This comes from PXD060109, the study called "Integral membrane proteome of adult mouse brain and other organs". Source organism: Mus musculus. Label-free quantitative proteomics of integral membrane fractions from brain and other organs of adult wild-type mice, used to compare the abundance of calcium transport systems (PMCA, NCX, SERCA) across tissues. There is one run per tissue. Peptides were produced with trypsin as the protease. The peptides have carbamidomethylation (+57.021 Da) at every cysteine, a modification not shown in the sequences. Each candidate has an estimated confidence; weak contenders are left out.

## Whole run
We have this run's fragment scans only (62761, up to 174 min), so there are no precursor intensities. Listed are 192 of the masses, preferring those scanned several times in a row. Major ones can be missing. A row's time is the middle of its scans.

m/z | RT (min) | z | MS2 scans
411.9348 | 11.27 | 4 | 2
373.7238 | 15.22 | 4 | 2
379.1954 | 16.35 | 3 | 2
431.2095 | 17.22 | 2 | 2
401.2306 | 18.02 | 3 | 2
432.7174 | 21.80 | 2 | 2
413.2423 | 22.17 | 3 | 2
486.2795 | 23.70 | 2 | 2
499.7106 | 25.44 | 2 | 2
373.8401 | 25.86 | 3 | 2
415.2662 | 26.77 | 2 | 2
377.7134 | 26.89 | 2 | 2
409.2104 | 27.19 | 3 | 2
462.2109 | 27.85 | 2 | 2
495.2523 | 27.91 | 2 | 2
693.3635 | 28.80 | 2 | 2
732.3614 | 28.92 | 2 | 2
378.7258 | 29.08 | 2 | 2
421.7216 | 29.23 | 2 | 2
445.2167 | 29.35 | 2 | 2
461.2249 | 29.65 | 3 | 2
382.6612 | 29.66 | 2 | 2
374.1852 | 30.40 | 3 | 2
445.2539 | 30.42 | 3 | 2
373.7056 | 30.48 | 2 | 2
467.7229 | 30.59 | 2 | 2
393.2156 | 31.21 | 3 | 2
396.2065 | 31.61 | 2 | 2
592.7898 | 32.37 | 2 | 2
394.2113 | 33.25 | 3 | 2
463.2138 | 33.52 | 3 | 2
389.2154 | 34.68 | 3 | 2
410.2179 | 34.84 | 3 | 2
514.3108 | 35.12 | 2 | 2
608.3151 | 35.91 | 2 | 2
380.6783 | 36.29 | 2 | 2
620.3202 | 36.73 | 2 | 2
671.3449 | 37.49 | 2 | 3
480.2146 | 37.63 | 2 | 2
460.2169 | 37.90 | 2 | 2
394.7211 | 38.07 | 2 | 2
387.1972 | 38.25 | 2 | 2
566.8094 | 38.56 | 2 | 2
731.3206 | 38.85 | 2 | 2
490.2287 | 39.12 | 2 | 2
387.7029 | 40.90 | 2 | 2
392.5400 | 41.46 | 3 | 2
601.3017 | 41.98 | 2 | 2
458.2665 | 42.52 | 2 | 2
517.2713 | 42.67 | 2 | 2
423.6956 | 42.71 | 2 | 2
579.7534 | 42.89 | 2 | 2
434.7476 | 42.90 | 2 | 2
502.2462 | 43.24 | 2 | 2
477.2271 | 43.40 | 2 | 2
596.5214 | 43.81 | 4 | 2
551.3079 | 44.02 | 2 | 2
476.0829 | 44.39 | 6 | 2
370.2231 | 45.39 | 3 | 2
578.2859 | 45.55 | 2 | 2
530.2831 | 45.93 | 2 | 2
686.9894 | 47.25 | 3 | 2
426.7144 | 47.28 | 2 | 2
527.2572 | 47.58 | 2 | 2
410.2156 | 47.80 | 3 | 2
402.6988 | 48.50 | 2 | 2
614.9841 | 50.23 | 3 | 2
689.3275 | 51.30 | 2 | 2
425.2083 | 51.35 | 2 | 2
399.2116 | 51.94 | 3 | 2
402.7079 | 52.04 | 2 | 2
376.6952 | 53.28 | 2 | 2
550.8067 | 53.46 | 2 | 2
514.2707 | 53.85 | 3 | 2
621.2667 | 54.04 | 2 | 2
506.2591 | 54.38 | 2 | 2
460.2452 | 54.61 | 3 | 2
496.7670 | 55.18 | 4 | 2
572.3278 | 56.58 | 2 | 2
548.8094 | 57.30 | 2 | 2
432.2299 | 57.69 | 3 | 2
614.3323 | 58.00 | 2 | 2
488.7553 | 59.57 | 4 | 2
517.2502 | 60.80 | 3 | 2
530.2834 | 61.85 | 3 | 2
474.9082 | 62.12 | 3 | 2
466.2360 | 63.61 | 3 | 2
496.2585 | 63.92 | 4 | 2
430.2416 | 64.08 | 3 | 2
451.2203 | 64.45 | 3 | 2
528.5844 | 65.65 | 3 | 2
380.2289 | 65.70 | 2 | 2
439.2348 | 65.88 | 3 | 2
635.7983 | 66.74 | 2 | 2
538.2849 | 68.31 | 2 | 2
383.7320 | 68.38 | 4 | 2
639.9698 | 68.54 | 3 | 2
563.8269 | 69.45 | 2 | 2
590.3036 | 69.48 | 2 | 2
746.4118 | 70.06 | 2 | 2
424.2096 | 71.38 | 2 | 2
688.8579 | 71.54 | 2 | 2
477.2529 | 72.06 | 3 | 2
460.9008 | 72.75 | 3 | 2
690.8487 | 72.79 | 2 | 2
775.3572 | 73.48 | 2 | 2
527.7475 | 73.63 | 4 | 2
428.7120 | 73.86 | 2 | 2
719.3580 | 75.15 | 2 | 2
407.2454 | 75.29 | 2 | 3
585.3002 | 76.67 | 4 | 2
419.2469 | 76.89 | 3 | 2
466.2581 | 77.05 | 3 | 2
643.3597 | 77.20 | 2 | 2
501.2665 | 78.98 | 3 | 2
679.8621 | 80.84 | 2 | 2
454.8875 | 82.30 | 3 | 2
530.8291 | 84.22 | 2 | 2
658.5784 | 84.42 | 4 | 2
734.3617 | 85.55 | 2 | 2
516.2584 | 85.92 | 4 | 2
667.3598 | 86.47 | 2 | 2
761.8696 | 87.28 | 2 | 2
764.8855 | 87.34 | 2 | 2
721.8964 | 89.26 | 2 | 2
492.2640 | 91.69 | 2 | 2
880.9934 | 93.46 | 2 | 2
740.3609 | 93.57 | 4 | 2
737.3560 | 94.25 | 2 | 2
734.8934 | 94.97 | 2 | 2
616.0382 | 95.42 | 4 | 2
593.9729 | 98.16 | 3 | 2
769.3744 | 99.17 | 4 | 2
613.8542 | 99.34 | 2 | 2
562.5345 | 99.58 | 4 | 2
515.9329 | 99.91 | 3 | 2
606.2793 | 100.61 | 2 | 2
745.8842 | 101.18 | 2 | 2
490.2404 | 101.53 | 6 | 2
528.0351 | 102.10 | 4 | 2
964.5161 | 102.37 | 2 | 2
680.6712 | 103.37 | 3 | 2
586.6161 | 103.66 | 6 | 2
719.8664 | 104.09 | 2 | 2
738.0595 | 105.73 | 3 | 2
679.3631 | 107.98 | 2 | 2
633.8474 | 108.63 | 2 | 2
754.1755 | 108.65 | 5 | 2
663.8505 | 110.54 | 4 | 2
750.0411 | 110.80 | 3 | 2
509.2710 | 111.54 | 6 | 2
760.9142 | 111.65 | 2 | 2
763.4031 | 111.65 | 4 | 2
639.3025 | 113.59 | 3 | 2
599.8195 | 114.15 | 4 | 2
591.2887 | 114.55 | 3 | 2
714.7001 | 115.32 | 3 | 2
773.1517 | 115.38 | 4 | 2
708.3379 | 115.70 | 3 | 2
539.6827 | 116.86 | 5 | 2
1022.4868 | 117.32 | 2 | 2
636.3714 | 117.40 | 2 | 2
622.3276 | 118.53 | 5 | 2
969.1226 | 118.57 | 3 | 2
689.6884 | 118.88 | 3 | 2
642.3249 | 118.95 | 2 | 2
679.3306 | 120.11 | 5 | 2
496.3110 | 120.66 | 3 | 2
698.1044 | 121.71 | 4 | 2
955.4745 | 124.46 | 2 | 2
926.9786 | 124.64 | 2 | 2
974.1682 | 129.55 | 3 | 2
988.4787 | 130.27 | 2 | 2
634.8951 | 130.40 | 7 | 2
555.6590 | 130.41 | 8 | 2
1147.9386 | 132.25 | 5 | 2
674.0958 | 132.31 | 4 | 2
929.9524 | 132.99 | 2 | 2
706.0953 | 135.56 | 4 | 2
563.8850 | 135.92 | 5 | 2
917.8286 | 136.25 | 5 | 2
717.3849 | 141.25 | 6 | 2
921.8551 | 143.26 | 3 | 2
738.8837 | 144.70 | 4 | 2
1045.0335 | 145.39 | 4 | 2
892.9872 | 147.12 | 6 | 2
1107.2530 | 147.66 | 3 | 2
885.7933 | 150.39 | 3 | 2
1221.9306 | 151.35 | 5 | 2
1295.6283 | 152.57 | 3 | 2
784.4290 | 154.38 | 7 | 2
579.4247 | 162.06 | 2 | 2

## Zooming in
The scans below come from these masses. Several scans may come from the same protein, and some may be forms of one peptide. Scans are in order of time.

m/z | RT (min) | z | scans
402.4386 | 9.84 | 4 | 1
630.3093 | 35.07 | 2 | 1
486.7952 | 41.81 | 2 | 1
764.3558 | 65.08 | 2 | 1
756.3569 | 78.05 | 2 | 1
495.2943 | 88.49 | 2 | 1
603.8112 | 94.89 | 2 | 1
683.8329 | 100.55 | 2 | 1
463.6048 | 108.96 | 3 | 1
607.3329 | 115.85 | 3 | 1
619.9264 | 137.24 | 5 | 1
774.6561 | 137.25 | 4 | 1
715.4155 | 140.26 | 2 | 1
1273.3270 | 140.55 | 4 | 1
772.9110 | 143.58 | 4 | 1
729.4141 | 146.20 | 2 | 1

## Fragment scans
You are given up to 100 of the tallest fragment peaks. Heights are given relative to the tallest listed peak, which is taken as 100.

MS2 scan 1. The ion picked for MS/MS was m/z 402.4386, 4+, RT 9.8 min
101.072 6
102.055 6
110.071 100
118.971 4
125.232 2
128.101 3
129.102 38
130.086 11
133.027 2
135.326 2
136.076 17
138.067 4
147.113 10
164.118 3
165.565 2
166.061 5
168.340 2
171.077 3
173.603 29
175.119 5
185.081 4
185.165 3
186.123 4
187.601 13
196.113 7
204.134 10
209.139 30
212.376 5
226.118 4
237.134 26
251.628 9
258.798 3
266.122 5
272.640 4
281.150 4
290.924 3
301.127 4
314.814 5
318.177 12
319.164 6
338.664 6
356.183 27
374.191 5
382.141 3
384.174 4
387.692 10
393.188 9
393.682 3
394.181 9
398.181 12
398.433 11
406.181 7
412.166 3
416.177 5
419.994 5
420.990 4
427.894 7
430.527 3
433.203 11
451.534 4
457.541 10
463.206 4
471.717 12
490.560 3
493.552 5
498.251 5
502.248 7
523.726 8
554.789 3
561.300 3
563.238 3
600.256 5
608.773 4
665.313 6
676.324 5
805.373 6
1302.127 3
Best candidate: HVHQYHEDKDNGK - 99%
Peak labels: 101.072 [imm Q]; 102.055 [imm E]; 110.071 [imm H]; 129.102 [y1-H2O]; 130.086 [y1-NH3]; 136.076 [imm Y]; 147.113 [y1]; 186.123 [y2-H2O]; 187.601 [b3^2]; 204.134 [y2]; 209.139 [a2]; 237.134 [b2]; 251.628 [b4^2]; 266.122 [int(HQ)]; 272.640 [y5-NH3^2]; 281.150 [y5^2]; 301.127 [int(YH)]; 314.814 [y8^3]; 318.177 [y3]; 338.664 [y6^2]; 356.183 [b3-H2O]; 374.191 [b3]; 394.181 [y7-H2O^2]; 398.181 [prec-NH3^4]; 398.433 [prec-NH3^4 iso1]; 416.177 [y4-NH3]; 430.527 [b10^3]; 433.203 [y4]; 457.541 [y11^3]; 463.206 [y8-NH3^2]; 471.717 [y8^2]; 490.560 [y12^3]; 502.248 [b4]; 523.726 [b8^2]; 561.300 [y5]; 608.773 [y10-NH3^2]; 665.313 [b5]; 676.324 [y6]; 805.373 [y7]

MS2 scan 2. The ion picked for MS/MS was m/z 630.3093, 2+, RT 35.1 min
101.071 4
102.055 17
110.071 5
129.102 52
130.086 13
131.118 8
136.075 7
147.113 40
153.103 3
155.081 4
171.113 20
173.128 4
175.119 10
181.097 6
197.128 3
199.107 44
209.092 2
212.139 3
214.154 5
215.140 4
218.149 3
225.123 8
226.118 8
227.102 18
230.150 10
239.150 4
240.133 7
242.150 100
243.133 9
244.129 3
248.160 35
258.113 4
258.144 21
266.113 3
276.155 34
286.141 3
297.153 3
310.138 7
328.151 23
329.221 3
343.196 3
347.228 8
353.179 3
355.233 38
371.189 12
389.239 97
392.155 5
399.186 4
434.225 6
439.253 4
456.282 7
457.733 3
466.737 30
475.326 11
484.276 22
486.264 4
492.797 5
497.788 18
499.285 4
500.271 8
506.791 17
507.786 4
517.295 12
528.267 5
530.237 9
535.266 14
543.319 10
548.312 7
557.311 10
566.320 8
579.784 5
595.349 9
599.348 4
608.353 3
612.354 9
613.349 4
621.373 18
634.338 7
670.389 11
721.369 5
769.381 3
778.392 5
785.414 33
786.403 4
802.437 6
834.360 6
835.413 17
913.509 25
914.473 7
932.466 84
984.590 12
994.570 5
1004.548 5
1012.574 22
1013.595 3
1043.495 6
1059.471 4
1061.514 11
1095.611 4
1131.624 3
Best candidate: TPEPGGSVTGTEK - 99%
Peak labels: 102.055 [imm E]; 129.102 [y1-H2O]; 130.086 [y1-NH3]; 147.113 [y1]; 171.113 [a2]; 181.097 [b2-H2O]; 199.107 [b2]; 226.118 [int(GSV-H2O)]; 244.129 [int(GSV)]; 258.144 [y2-H2O]; 276.155 [y2]; 310.138 [b3-H2O]; 328.151 [b3]; 434.225 [y4]; 457.733 [y10-H2O^2]; 466.737 [y10^2]; 535.266 [y5]; 579.784 [y12^2]; 634.338 [y6]; 721.369 [y7]; 778.392 [y8]; 835.413 [y9]; 932.466 [y10]; 1043.495 [y11-H2O]; 1061.514 [y11]
Further peaks fit a co-eluting peptide: VRTELADKVTK (2+, m/z 630.37): 248.160 [y2]; 347.228 [y3]; 475.326 [y4]; 486.264 [b4]; 599.348 [b5]; 670.389 [b6]; 785.414 [b7]; 913.509 [b8]; 1012.574 [b9]

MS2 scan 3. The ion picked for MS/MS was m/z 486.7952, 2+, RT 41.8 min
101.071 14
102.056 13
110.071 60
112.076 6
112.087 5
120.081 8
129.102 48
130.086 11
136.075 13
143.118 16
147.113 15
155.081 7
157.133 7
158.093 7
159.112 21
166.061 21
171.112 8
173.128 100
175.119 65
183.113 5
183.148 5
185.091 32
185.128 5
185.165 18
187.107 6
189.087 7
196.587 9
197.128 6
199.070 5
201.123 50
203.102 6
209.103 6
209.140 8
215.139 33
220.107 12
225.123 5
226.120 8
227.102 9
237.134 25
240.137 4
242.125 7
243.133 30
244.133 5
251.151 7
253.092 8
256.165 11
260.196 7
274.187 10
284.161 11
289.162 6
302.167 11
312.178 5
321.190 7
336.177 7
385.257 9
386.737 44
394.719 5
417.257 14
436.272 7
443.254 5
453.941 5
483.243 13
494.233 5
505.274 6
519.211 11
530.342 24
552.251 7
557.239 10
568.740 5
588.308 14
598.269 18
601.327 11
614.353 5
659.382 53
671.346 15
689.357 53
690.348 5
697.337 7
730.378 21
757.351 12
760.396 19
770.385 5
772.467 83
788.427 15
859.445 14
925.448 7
Best candidate: TVIELKNR - 99%
Peak labels: 102.056 [imm E]; 112.087 [imm R-NH3]; 158.093 [y1-NH3]; 173.128 [a2]; 175.119 [y1]; 183.113 [b2-H2O]; 201.123 [b2]; 289.162 [y2]; 321.190 [y5-H2O^2]; 386.737 [y6^2]; 417.257 [y3]; 436.272 [y7^2]; 443.254 [b4]; 530.342 [y4]; 659.382 [y5]; 772.467 [y6]
Further peaks fit a co-eluting peptide: VHLENM(ox)GSHDIVDGNHR (4+, m/z 487.23): 237.134 [b2]; 312.178 [y2]; 483.243 [y4]; 598.269 [y5]; 697.337 [y6]; 925.448 [y8]

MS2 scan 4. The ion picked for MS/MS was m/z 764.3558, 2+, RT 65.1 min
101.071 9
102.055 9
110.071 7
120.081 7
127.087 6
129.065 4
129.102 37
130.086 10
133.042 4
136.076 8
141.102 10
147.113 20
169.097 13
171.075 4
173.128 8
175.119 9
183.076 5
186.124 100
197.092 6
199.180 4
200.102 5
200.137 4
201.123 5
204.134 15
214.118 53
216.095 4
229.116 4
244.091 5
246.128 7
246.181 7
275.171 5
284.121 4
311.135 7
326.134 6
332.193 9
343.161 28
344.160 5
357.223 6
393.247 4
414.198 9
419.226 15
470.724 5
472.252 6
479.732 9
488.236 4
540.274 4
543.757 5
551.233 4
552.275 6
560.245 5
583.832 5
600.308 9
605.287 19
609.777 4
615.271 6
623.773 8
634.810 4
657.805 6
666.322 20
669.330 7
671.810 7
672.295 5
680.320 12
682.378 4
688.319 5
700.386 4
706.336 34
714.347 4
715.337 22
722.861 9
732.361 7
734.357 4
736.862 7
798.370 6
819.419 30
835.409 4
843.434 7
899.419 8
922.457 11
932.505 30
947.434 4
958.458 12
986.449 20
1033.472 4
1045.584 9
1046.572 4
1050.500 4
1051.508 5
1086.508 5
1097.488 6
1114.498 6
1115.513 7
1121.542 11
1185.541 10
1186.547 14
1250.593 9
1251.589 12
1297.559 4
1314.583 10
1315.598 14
Best candidate: NVEAQSTEEM(ox)FVK - 99%
Peak labels: 101.071 [imm Q]; 102.055 [imm E]; 120.081 [imm F]; 129.102 [y1-H2O]; 130.086 [y1-NH3]; 147.113 [y1]; 186.124 [a2]; 197.092 [b2-NH3]; 214.118 [b2]; 246.181 [y2]; 326.134 [b3-NH3]; 343.161 [b3]; 393.247 [y3]; 414.198 [b4]; 669.330 [y5]; 798.370 [y6]; 899.419 [y7]; 922.457 [y8-CH4SO]; 986.449 [y8]; 1097.488 [y9-NH3]; 1114.498 [y9]; 1121.542 [y10-CH4SO]; 1185.541 [y10]; 1186.547 [y10 iso1]; 1250.593 [y11-CH4SO]; 1251.589 [y11-CH4SO iso1]; 1297.559 [y11-NH3]; 1314.583 [y11]

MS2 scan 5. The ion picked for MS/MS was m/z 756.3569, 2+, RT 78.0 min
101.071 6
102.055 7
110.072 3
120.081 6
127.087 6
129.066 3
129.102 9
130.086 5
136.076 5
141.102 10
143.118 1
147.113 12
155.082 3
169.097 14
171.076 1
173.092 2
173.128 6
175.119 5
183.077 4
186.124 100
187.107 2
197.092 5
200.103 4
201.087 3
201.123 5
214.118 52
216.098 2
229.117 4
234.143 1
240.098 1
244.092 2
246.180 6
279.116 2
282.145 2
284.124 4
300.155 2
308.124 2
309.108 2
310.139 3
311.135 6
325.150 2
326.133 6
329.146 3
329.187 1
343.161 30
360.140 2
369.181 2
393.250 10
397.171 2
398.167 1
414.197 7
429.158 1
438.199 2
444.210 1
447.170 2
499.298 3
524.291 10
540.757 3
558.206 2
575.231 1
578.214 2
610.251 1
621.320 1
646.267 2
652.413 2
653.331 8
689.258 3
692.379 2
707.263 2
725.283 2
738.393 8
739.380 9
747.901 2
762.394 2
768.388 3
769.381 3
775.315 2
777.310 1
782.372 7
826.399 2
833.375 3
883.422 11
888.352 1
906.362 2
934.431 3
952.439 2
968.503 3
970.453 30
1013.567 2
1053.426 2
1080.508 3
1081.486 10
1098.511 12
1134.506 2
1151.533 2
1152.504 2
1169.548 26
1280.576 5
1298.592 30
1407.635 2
Against scan 4, this peptide measures about 16.00 Da lighter. The peaks in common include scan 4's b2, b3, b4, y1, y2 and y3. Moved by the same mass: scan 4's y5 to 653.331, y6 to 782.372, y7 to 883.422, y8 to 970.453, y9 to 1098.511.
Best candidate: NVEAQSTEEMFVK - 99%
Peak labels: 101.071 [imm Q]; 102.055 [imm E]; 120.081 [imm F]; 129.102 [y1-H2O]; 130.086 [y1-NH3]; 147.113 [y1]; 173.092 [int(EA-CO)]; 183.077 [int(EA-H2O)]; 186.124 [a2]; 197.092 [b2-NH3]; 200.103 [int(AQ)]; 201.087 [int(EA)]; 201.123 [int(VE-CO)]; 214.118 [b2]; 216.098 [int(QS)]; 229.117 [int(VE)]; 246.180 [y2]; 279.116 [int(MF)]; 282.145 [int(VEA-H2O)]; 300.155 [int(VEA)]; 311.135 [int(EAQ-H2O)]; 325.150 [b3-H2O]; 326.133 [b3-NH3]; 329.146 [int(EAQ)]; 343.161 [b3]; 360.140 [int(TEE)]; 393.250 [y3]; 397.171 [b4-NH3]; 414.197 [b4]; 447.170 [int(STEE)]; 524.291 [y4]; 540.757 [y9-H2O^2]; 653.331 [y5]; 782.372 [y6]; 883.422 [y7]; 952.439 [y8-H2O]; 970.453 [y8]; 1080.508 [y9-H2O]; 1081.486 [y9-NH3]; 1098.511 [y9]; 1151.533 [y10-H2O]; 1169.548 [y10]; 1280.576 [y11-H2O]; 1298.592 [y11]

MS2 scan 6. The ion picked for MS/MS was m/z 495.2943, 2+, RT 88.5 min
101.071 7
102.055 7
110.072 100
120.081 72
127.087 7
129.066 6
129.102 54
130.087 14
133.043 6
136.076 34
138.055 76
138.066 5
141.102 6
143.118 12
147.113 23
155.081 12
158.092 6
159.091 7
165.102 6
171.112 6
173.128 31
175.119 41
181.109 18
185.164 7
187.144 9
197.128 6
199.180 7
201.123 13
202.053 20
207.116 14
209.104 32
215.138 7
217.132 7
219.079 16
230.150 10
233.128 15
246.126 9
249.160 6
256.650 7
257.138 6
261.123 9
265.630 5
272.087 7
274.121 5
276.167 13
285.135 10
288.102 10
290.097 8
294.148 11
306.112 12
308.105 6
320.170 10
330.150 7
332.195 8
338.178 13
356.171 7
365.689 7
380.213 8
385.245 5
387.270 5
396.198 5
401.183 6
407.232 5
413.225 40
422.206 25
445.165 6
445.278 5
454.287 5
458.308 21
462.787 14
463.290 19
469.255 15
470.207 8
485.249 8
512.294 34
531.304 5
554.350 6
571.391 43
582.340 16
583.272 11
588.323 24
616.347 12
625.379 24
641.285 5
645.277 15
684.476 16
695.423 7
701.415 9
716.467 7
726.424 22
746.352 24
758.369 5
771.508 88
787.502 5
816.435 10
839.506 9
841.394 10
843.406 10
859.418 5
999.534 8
Best candidate: AM(ox)SIIALVR - 99%
Peak labels: 155.081 [b2-CH4SO]; 158.092 [y1-NH3]; 175.119 [y1]; 219.079 [b2]; 288.102 [b3-H2O]; 306.112 [b3]; 387.270 [y3]; 401.183 [b4-H2O]; 458.308 [y4]; 571.391 [y5]; 684.476 [y6]; 771.508 [y7]
Further peaks fit a co-eluting peptide: SIHFCITLVHTR (3+, m/z 495.27): 201.123 [b2]; 276.167 [y2]; 413.225 [y3]; 485.249 [b4]; 512.294 [y4]; 625.379 [y5]; 645.277 [b5]; 726.424 [y6]; 758.369 [b6]; 839.506 [y7]; 859.418 [b7]; 999.534 [y8]

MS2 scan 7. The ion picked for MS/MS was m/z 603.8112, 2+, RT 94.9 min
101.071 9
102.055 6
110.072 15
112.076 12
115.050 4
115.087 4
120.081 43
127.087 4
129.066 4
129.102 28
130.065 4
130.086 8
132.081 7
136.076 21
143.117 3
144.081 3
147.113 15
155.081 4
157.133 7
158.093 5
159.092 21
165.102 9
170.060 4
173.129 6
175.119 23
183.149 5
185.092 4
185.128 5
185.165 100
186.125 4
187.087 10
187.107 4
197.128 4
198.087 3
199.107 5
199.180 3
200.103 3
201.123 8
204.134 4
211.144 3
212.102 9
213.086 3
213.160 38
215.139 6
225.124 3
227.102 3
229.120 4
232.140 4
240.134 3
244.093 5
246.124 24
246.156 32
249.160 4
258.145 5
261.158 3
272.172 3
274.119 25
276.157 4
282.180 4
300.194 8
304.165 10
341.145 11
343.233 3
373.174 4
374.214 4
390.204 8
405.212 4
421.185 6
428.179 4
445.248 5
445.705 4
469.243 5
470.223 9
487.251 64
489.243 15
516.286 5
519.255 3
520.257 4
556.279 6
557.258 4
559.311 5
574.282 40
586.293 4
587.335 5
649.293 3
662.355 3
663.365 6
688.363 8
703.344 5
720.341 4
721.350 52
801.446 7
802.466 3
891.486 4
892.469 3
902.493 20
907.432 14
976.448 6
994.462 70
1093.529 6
Best candidate: LVSWFSPNEK - 99%
Peak labels: 102.055 [imm E]; 120.081 [imm F]; 129.102 [y1-H2O]; 130.086 [y1-NH3]; 147.113 [y1]; 159.092 [imm W]; 185.092 [int(SP)]; 185.165 [a2]; 187.107 [int(VS)]; 212.102 [int(PN)]; 213.160 [b2]; 244.093 [int(NE)]; 246.124 [int(SW-CO)]; 258.145 [y2-H2O]; 274.119 [int(SW)]; 276.157 [y2]; 282.180 [b3-H2O]; 300.194 [b3]; 341.145 [int(PNE)]; 373.174 [y3-NH3]; 421.185 [int(SWF)]; 428.179 [int(SPNE)]; 445.705 [y7-NH3^2]; 469.243 [y4-H2O]; 470.223 [y4-NH3]; 487.251 [y4]; 520.257 [int(VSWF)]; 557.258 [y5-NH3]; 574.282 [y5]; 703.344 [y6-H2O]; 721.350 [y6]; 907.432 [y7]; 976.448 [y8-H2O]; 994.462 [y8]; 1093.529 [y9]

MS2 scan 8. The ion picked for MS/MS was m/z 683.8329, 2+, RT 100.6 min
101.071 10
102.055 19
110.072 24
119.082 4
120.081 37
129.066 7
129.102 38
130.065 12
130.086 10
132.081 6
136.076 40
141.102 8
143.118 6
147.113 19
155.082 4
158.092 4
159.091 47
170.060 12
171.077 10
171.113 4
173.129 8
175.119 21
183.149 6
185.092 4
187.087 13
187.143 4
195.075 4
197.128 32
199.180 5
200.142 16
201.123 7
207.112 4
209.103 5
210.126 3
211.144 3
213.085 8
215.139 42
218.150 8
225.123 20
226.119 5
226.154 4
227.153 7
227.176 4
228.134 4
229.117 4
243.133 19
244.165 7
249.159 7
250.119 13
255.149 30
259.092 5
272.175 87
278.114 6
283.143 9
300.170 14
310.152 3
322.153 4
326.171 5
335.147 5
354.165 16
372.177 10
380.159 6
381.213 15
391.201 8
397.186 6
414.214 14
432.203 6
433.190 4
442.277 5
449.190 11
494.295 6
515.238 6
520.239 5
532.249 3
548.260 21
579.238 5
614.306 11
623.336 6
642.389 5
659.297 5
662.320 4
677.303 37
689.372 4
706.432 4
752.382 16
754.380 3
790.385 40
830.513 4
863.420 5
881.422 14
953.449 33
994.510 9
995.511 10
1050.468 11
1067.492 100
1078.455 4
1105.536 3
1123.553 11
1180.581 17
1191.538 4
Best candidate: WINYLEVNCR - 99%
Peak labels: 102.055 [imm E]; 136.076 [imm Y]; 158.092 [y1-NH3]; 159.091 [imm W]; 175.119 [y1]; 201.123 [int(EV-CO)]; 215.139 [int(LE-CO)]; 225.123 [int(LE-H2O)]; 228.134 [int(IN)]; 229.117 [int(EV)]; 243.133 [int(LE)]; 250.119 [int(NY-CO)]; 272.175 [a2]; 278.114 [int(NY)]; 300.170 [b2]; 335.147 [y2]; 397.186 [b3-NH3]; 414.214 [b3]; 449.190 [y3]; 520.239 [int(NYLE)]; 548.260 [y4]; 659.297 [y5-H2O]; 677.303 [y5]; 790.385 [y6]; 953.449 [y7]; 1050.468 [y8-NH3]; 1067.492 [y8]; 1180.581 [y9]

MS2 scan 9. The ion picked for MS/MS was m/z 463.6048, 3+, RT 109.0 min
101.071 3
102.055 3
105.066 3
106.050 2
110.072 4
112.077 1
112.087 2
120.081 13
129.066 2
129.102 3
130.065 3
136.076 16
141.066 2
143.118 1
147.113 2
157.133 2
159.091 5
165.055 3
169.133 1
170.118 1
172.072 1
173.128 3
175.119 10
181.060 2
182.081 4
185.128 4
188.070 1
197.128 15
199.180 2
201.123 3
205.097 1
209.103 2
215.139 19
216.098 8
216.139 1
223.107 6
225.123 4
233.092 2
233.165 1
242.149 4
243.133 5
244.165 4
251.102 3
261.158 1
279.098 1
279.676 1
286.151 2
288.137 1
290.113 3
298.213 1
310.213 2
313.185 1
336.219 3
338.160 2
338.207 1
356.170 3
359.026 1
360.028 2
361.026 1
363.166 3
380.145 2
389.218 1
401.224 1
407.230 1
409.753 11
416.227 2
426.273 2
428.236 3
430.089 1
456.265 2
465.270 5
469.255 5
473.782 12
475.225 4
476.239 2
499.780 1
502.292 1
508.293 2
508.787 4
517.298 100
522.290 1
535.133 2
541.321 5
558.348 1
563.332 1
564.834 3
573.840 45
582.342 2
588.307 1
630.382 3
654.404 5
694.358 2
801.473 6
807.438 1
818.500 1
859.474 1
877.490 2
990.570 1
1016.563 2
Best candidate: ELISQFLLNRR - 99%
Peak labels: 101.071 [imm Q]; 102.055 [a1]; 112.087 [imm R-NH3]; 120.081 [imm F]; 173.128 [int(IS-CO)]; 175.119 [y1]; 201.123 [int(IS)]; 215.139 [a2]; 216.098 [int(SQ)]; 225.123 [b2-H2O]; 233.165 [int(FL-CO)]; 243.133 [b2]; 261.158 [int(FL)]; 279.676 [y4^2]; 336.219 [y5^2]; 338.207 [b3-H2O]; 363.166 [int(SQF)]; 389.218 [int(QFL)]; 409.753 [y6^2]; 428.236 [y3-NH3]; 465.270 [y7-NH3^2]; 473.782 [y7^2]; 508.293 [y8-H2O^2]; 508.787 [y8-NH3^2]; 517.298 [y8^2]; 541.321 [y4-NH3]; 558.348 [y4]; 564.834 [y9-H2O^2]; 573.840 [y9^2]; 630.382 [y10^2]; 654.404 [y5-NH3]; 801.473 [y6-NH3]; 818.500 [y6]; 1016.563 [y8-NH3]

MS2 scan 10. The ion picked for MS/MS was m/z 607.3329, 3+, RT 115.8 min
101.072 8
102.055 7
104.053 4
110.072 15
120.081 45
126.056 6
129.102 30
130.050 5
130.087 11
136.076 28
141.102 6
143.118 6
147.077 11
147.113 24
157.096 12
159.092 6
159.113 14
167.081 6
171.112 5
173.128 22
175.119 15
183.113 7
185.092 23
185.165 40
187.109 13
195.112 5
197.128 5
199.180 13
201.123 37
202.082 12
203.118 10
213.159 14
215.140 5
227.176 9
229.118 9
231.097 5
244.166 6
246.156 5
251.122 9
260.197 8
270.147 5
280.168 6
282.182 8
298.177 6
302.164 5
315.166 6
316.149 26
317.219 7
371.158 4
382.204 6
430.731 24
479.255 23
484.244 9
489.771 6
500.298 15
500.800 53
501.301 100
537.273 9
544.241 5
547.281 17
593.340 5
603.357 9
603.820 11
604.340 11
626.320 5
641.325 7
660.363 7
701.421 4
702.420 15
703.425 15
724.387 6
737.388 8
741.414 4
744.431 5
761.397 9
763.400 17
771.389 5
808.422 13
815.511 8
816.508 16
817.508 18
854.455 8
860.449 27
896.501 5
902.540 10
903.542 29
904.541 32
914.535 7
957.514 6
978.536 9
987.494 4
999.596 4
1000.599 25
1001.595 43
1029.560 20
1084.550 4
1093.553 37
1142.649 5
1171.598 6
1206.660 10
Best candidate: ISVSDLINGIASLKM(ox)DK - 90%
Peak labels: 104.053 [imm M]; 129.102 [y1-H2O]; 130.087 [y1-NH3]; 147.113 [y1]; 173.128 [a2]; 183.113 [b2-H2O]; 201.123 [b2]; 282.182 [b3-H2O]; 484.244 [b5-H2O]; 489.771 [y9^2]; 537.273 [y4]; 737.388 [y6]; 744.431 [y7-CH4SO]; 808.422 [y7]; 914.535 [y9-CH4SO]; 978.536 [y9]

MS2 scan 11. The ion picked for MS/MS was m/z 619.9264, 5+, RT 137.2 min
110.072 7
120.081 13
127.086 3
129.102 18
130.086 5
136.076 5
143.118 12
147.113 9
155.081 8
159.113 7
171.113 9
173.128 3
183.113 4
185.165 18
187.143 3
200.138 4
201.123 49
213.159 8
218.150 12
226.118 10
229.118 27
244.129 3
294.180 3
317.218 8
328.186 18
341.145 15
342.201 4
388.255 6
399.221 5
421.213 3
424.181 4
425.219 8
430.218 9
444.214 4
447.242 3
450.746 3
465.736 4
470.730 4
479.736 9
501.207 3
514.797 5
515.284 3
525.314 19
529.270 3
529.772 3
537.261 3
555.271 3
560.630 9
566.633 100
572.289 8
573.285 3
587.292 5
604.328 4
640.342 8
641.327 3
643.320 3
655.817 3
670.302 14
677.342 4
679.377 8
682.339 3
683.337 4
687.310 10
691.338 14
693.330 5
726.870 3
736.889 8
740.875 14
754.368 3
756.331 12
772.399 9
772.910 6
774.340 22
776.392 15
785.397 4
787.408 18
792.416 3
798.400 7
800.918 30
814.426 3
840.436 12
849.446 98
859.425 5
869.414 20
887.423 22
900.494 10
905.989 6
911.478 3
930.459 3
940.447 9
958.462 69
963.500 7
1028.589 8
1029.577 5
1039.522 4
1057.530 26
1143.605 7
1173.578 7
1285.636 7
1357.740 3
Best candidate: SVTHFDSLAVIDIPGADTLDKLFDHAVAK - 99%
Peak labels: 110.072 [imm H]; 120.081 [imm F]; 127.086 [int(PG-CO)]; 129.102 [y1-H2O]; 130.086 [y1-NH3]; 143.118 [int(AV-CO)]; 147.113 [y1]; 155.081 [int(PG)]; 159.113 [y3^2]; 171.113 [int(AV)]; 185.165 [int(VI-CO)]; 200.138 [y2-H2O]; 201.123 [y2-NH3]; 213.159 [int(VI)]; 218.150 [y2]; 226.118 [int(PGA)]; 229.118 [int(ID)]; 244.129 [int(DK)]; 317.218 [y3]; 328.186 [int(VID)]; 341.145 [int(PGAD)]; 342.201 [int(IDI)]; 388.255 [y4]; 399.221 [int(AVID)]; 444.214 [b8^2]; 450.746 [y8^2]; 470.730 [b9-H2O^2]; 479.736 [b9^2]; 501.207 [int(THFD)]; 514.797 [y9^2]; 525.314 [y5]; 529.270 [b10^2]; 529.772 [b10^2 iso1]; 566.633 [y16^3]; 604.328 [y17^3]; 640.342 [y6]; 643.320 [b12^2]; 679.377 [y12^2]; 687.310 [b6]; 736.889 [y13^2]; 756.331 [b7-H2O]; 774.340 [b7]; 787.408 [y7]; 800.918 [y15^2]; 840.436 [y16-H2O^2]; 849.446 [y16^2]; 859.425 [a8]; 869.414 [b8-H2O]; 887.423 [b8]; 900.494 [y8]; 905.989 [y17^2]; 940.447 [b9-H2O]; 958.462 [b9]; 963.500 [y18^2]; 1028.589 [y9]; 1039.522 [b10-H2O]; 1057.530 [b10]; 1143.605 [y10]; 1285.636 [b12]; 1357.740 [y12]

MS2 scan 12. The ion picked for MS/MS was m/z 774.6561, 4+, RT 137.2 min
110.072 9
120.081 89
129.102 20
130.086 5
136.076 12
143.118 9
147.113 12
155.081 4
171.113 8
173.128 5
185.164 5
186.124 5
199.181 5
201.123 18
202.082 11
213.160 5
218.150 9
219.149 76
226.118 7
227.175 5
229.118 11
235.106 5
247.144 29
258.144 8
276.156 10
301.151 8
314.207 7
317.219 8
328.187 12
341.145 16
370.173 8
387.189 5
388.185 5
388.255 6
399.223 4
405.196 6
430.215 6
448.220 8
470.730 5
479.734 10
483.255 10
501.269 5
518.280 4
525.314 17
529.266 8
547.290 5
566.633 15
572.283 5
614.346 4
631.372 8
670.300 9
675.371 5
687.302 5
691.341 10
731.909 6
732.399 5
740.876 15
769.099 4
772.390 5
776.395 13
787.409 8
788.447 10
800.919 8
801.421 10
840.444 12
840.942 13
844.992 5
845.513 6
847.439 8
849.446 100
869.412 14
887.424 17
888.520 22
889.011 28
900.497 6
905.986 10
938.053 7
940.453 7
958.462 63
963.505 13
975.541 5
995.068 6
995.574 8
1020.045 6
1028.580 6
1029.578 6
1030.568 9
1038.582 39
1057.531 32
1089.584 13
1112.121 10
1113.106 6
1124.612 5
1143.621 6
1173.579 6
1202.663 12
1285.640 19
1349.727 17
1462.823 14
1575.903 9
The same neutral mass as scan 11, at another charge and at about the same time. Shared peaks include scan 11's y8, y9, y10, y15^2, y16^2, y16^3, y17^2 and y18^2.
Best candidate: SVTHFDSLAVIDIPGADTLDKLFDHAVAK - 99%
Peak labels: 110.072 [imm H]; 120.081 [imm F]; 129.102 [y1-H2O]; 130.086 [y1-NH3]; 143.118 [int(AV-CO)]; 147.113 [y1]; 155.081 [int(PG)]; 171.113 [int(AV)]; 185.164 [int(VI-CO)]; 201.123 [y2-NH3]; 213.160 [int(VI)]; 218.150 [y2]; 226.118 [int(PGA)]; 229.118 [int(ID)]; 317.219 [y3]; 328.187 [int(VID)]; 341.145 [int(PGAD)]; 387.189 [int(DSLA)]; 388.255 [y4]; 399.223 [int(AVID)]; 470.730 [b9-H2O^2]; 479.734 [b9^2]; 525.314 [y5]; 529.266 [b10^2]; 566.633 [y16^3]; 572.283 [b5]; 787.409 [y7]; 800.919 [y15^2]; 801.421 [y15^2 iso1]; 840.444 [y16-H2O^2]; 840.942 [y16-H2O^2 iso1]; 849.446 [y16^2]; 869.412 [b8-H2O]; 887.424 [b8]; 900.497 [y8]; 905.986 [y17^2]; 940.453 [b9-H2O]; 958.462 [b9]; 963.505 [y18^2]; 1020.045 [y19^2]; 1028.580 [y9]; 1029.578 [y9 iso1]; 1057.531 [b10]; 1143.621 [y10]; 1285.640 [b12]
Further peaks fit a co-eluting peptide: VFSNVSIILFLNKTDLLEEK (3+, m/z 774.77): 247.144 [b2]; 276.156 [y2]; 405.196 [y3]; 448.220 [b4]; 518.280 [y4]; 547.290 [b5]; 847.439 [y7]; 975.541 [y8]; 1089.584 [y9]; 1202.663 [y10]; 1349.727 [y11]; 1462.823 [y12]; 1575.903 [y13]

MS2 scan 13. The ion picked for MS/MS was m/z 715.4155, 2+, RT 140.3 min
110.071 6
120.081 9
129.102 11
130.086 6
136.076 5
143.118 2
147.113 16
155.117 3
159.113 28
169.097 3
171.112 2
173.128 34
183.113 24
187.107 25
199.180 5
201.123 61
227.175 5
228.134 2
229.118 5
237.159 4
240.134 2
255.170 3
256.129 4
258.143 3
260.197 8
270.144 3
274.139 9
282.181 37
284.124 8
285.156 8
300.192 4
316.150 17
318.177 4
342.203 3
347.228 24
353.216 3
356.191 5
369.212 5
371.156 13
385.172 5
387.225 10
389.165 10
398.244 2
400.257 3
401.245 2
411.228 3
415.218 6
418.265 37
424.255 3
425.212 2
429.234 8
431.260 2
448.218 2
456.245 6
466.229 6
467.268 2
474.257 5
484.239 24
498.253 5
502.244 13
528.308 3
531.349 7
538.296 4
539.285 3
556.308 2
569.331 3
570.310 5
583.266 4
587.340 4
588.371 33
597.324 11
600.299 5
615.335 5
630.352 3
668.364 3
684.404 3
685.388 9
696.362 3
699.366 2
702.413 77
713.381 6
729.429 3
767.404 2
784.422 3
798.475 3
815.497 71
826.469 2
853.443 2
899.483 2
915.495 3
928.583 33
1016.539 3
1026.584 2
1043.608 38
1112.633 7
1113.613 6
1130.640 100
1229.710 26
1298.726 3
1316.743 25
Against scan 10, this peptide measures about 390.16 Da lighter. Recurring here: scan 10's b2 and y1. Moved by the same mass: scan 10's y6 to 347.228 (y3 here), y7 to 418.265 (y4 here), y9 to 588.371 (y6 here).
Best candidate: ISVSDLINGIASLK - 99%
Peak labels: 129.102 [y1-H2O]; 130.086 [y1-NH3]; 143.118 [int(GI-CO)]; 147.113 [y1]; 159.113 [int(SV-CO)]; 169.097 [int(SV-H2O)]; 171.112 [int(GI)]; 173.128 [a2]; 183.113 [b2-H2O]; 187.107 [int(SV)]; 199.180 [int(LI-CO)]; 201.123 [b2]; 227.175 [int(LI)]; 228.134 [int(IN)]; 229.118 [int(DL)]; 256.129 [int(SVS-H2O)]; 260.197 [y2]; 274.139 [int(SVS)]; 282.181 [b3-H2O]; 285.156 [int(ING)]; 300.192 [b3]; 316.150 [int(SDL)]; 342.203 [int(DLI)]; 347.228 [y3]; 356.191 [int(NGIA)]; 369.212 [b4-H2O]; 387.225 [b4]; 389.165 [int(SVSD)]; 400.257 [y4-H2O]; 415.218 [int(VSDL)]; 418.265 [y4]; 429.234 [int(SDLI)]; 456.245 [int(DLIN)]; 484.239 [b5-H2O]; 531.349 [y5]; 587.340 [a6]; 588.371 [y6]; 597.324 [b6-H2O]; 615.335 [b6]; 684.404 [y7-H2O]; 685.388 [y7-NH3]; 702.413 [y7]; 798.475 [y8-NH3]; 815.497 [y8]; 899.483 [b9]; 928.583 [y9]; 1026.584 [y10-NH3]; 1043.608 [y10]; 1112.633 [y11-H2O]; 1113.613 [y11-NH3]; 1130.640 [y11]; 1229.710 [y12]; 1298.726 [y13-H2O]; 1316.743 [y13]

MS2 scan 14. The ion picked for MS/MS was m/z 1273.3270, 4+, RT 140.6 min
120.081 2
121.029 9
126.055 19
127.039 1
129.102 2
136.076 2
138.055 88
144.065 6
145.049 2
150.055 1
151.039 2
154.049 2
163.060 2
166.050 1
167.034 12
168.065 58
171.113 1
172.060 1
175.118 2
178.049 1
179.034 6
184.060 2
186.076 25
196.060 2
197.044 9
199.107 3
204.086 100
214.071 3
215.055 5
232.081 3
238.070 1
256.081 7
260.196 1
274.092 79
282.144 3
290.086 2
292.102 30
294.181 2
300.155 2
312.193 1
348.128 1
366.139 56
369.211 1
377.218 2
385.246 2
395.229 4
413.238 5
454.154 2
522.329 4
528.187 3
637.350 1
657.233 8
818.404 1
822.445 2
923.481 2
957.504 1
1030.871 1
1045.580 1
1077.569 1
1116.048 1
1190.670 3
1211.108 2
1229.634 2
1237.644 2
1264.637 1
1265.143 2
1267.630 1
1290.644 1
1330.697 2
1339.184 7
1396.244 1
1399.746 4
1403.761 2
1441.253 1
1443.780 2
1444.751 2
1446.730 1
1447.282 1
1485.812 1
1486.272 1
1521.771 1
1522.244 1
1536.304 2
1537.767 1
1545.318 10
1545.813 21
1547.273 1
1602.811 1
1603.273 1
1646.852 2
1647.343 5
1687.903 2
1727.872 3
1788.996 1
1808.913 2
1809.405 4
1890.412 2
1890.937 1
Best candidate: unidentified

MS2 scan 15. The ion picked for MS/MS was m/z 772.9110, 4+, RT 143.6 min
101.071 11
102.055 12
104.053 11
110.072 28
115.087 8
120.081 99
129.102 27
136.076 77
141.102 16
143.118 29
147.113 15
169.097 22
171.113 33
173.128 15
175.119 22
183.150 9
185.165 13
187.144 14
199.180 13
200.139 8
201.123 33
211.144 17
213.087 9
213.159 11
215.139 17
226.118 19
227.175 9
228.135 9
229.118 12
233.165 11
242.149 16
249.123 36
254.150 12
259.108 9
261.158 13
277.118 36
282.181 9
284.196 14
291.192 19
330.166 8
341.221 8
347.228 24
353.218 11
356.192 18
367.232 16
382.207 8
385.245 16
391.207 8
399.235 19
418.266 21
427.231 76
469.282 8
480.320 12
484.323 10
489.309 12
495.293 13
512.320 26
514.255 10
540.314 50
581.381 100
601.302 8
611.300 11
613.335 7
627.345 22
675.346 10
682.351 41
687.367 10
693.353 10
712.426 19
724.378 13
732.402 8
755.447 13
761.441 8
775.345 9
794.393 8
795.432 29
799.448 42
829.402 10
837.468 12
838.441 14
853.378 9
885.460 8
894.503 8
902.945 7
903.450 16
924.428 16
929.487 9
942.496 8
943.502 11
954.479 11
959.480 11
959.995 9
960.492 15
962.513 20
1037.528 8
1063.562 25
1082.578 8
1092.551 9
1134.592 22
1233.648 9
Best candidate: AVLTIDETGTEAAAATVLQVATYSMPPIVR - 90%
Peak labels: 101.071 [imm Q]; 102.055 [imm E]; 104.053 [imm M]; 136.076 [imm Y]; 143.118 [a2]; 171.113 [b2]; 175.119 [y1]; 284.196 [b3]; 291.192 [y5^2]; 330.166 [int(TID)]; 341.221 [int(VLQ)]; 367.232 [b4-H2O]; 385.245 [b4]; 480.320 [b5-H2O]; 484.323 [y4]; 581.381 [y5]; 799.448 [y7]; 962.513 [y8]; 1063.562 [y9]; 1134.592 [y10]

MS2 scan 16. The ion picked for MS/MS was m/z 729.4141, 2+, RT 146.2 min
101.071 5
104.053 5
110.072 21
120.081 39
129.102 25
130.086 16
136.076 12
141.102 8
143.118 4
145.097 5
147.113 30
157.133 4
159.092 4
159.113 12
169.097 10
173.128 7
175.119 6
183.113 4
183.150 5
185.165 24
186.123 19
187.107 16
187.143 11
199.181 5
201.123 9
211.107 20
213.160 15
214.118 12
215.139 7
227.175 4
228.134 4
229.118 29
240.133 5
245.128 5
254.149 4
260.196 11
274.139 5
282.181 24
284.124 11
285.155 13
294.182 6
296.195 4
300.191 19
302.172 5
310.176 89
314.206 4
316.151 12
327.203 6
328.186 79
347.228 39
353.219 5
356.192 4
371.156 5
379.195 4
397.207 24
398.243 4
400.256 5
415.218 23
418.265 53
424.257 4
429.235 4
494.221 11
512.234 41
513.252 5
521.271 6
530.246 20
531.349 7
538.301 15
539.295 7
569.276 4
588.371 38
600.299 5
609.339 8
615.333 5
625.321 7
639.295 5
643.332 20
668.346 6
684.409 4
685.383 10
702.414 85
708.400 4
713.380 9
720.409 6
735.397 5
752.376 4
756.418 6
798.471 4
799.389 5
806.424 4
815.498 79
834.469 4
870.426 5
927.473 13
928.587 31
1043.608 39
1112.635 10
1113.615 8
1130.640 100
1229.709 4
Compared with scan 13, this peptide measures about 28.00 Da heavier. Recurring here: scan 13's y5, y6, y7, y8, y9, y10, y11 and y12. Shifted by that mass: scan 13's b2 to 229.118, b3 to 328.186, b4 to 415.218, b6 to 643.332, b9 to 927.473.
Best candidate: (fo)-ISVSDLINGIASLK - 85%
Peak labels: 129.102 [y1-H2O]; 130.086 [y1-NH3]; 147.113 [y1]; 159.113 [int(SV-CO)]; 169.097 [int(SV-H2O)]; 187.107 [int(SV)]; 199.181 [int(LI-CO)]; 201.123 [a2]; 211.107 [b2-H2O]; 227.175 [int(LI)]; 228.134 [int(IN)]; 229.118 [b2]; 260.196 [y2]; 274.139 [int(SVS)]; 285.155 [int(ING)]; 300.191 [a3]; 310.176 [b3-H2O]; 316.151 [int(SDL)]; 328.186 [b3]; 347.228 [y3]; 356.192 [int(NGIA)]; 397.207 [b4-H2O]; 400.256 [y4-H2O]; 415.218 [b4]; 418.265 [y4]; 429.235 [int(SDLI)]; 512.234 [b5-H2O]; 530.246 [b5]; 531.349 [y5]; 588.371 [y6]; 615.333 [a6]; 625.321 [b6-H2O]; 643.332 [b6]; 684.409 [y7-H2O]; 685.383 [y7-NH3]; 702.414 [y7]; 720.409 [prec-H2O^2]; 756.418 [b7]; 798.471 [y8-NH3]; 815.498 [y8]; 927.473 [b9]; 928.587 [y9]; 1043.608 [y10]; 1112.635 [y11-H2O]; 1113.615 [y11-NH3]; 1130.640 [y11]; 1229.709 [y12]

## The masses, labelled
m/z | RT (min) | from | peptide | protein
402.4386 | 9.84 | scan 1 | HVHQYHEDKDNGK | Erlec1
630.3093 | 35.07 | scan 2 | TPEPGGSVTGTEK | Fam210b
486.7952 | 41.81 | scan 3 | TVIELKNR | Cd47
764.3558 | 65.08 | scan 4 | NVEAQSTEEM(ox)FVK | Cd47
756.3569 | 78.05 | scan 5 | NVEAQSTEEMFVK | Cd47
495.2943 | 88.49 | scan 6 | AM(ox)SIIALVR | Tmem135
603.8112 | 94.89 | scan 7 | LVSWFSPNEK | a variant or close relative of Cd47
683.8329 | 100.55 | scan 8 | WINYLEVNCR | Acsl4
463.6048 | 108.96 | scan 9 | ELISQFLLNRR | Serpina1d
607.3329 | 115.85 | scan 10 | ISVSDLINGIASLKM(ox)DK | Cd47
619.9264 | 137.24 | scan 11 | SVTHFDSLAVIDIPGADTLDKLFDHAVAK | Acsl4
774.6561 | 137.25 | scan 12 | SVTHFDSLAVIDIPGADTLDKLFDHAVAK | Acsl4
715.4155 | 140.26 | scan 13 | ISVSDLINGIASLK | Cd47
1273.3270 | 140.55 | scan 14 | no label | -
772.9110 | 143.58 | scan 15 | AVLTIDETGTEAAAATVLQVATYSMPPIVR | Serpina1d
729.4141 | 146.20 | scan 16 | (fo)-ISVSDLINGIASLK | Cd47

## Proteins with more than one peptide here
- Scans 3, 4, 5, 7, 10, 13 and 16: 5 peptides of Leukocyte surface antigen CD47 (Cd47, Q61735) or of its close relatives.
- Scans 8, 11 and 12: 2 peptides of Long-chain-fatty-acid--CoA ligase 4 (Acsl4, Q9QUJ7). These scans cover residues 61-89 and 125-134 of its 711 residues.
- Scans 9 and 15: 2 peptides of Alpha-1-antitrypsin 1-4 (Serpina1d, Q00897). These scans cover residues 288-298 and 355-384 of its 413 residues.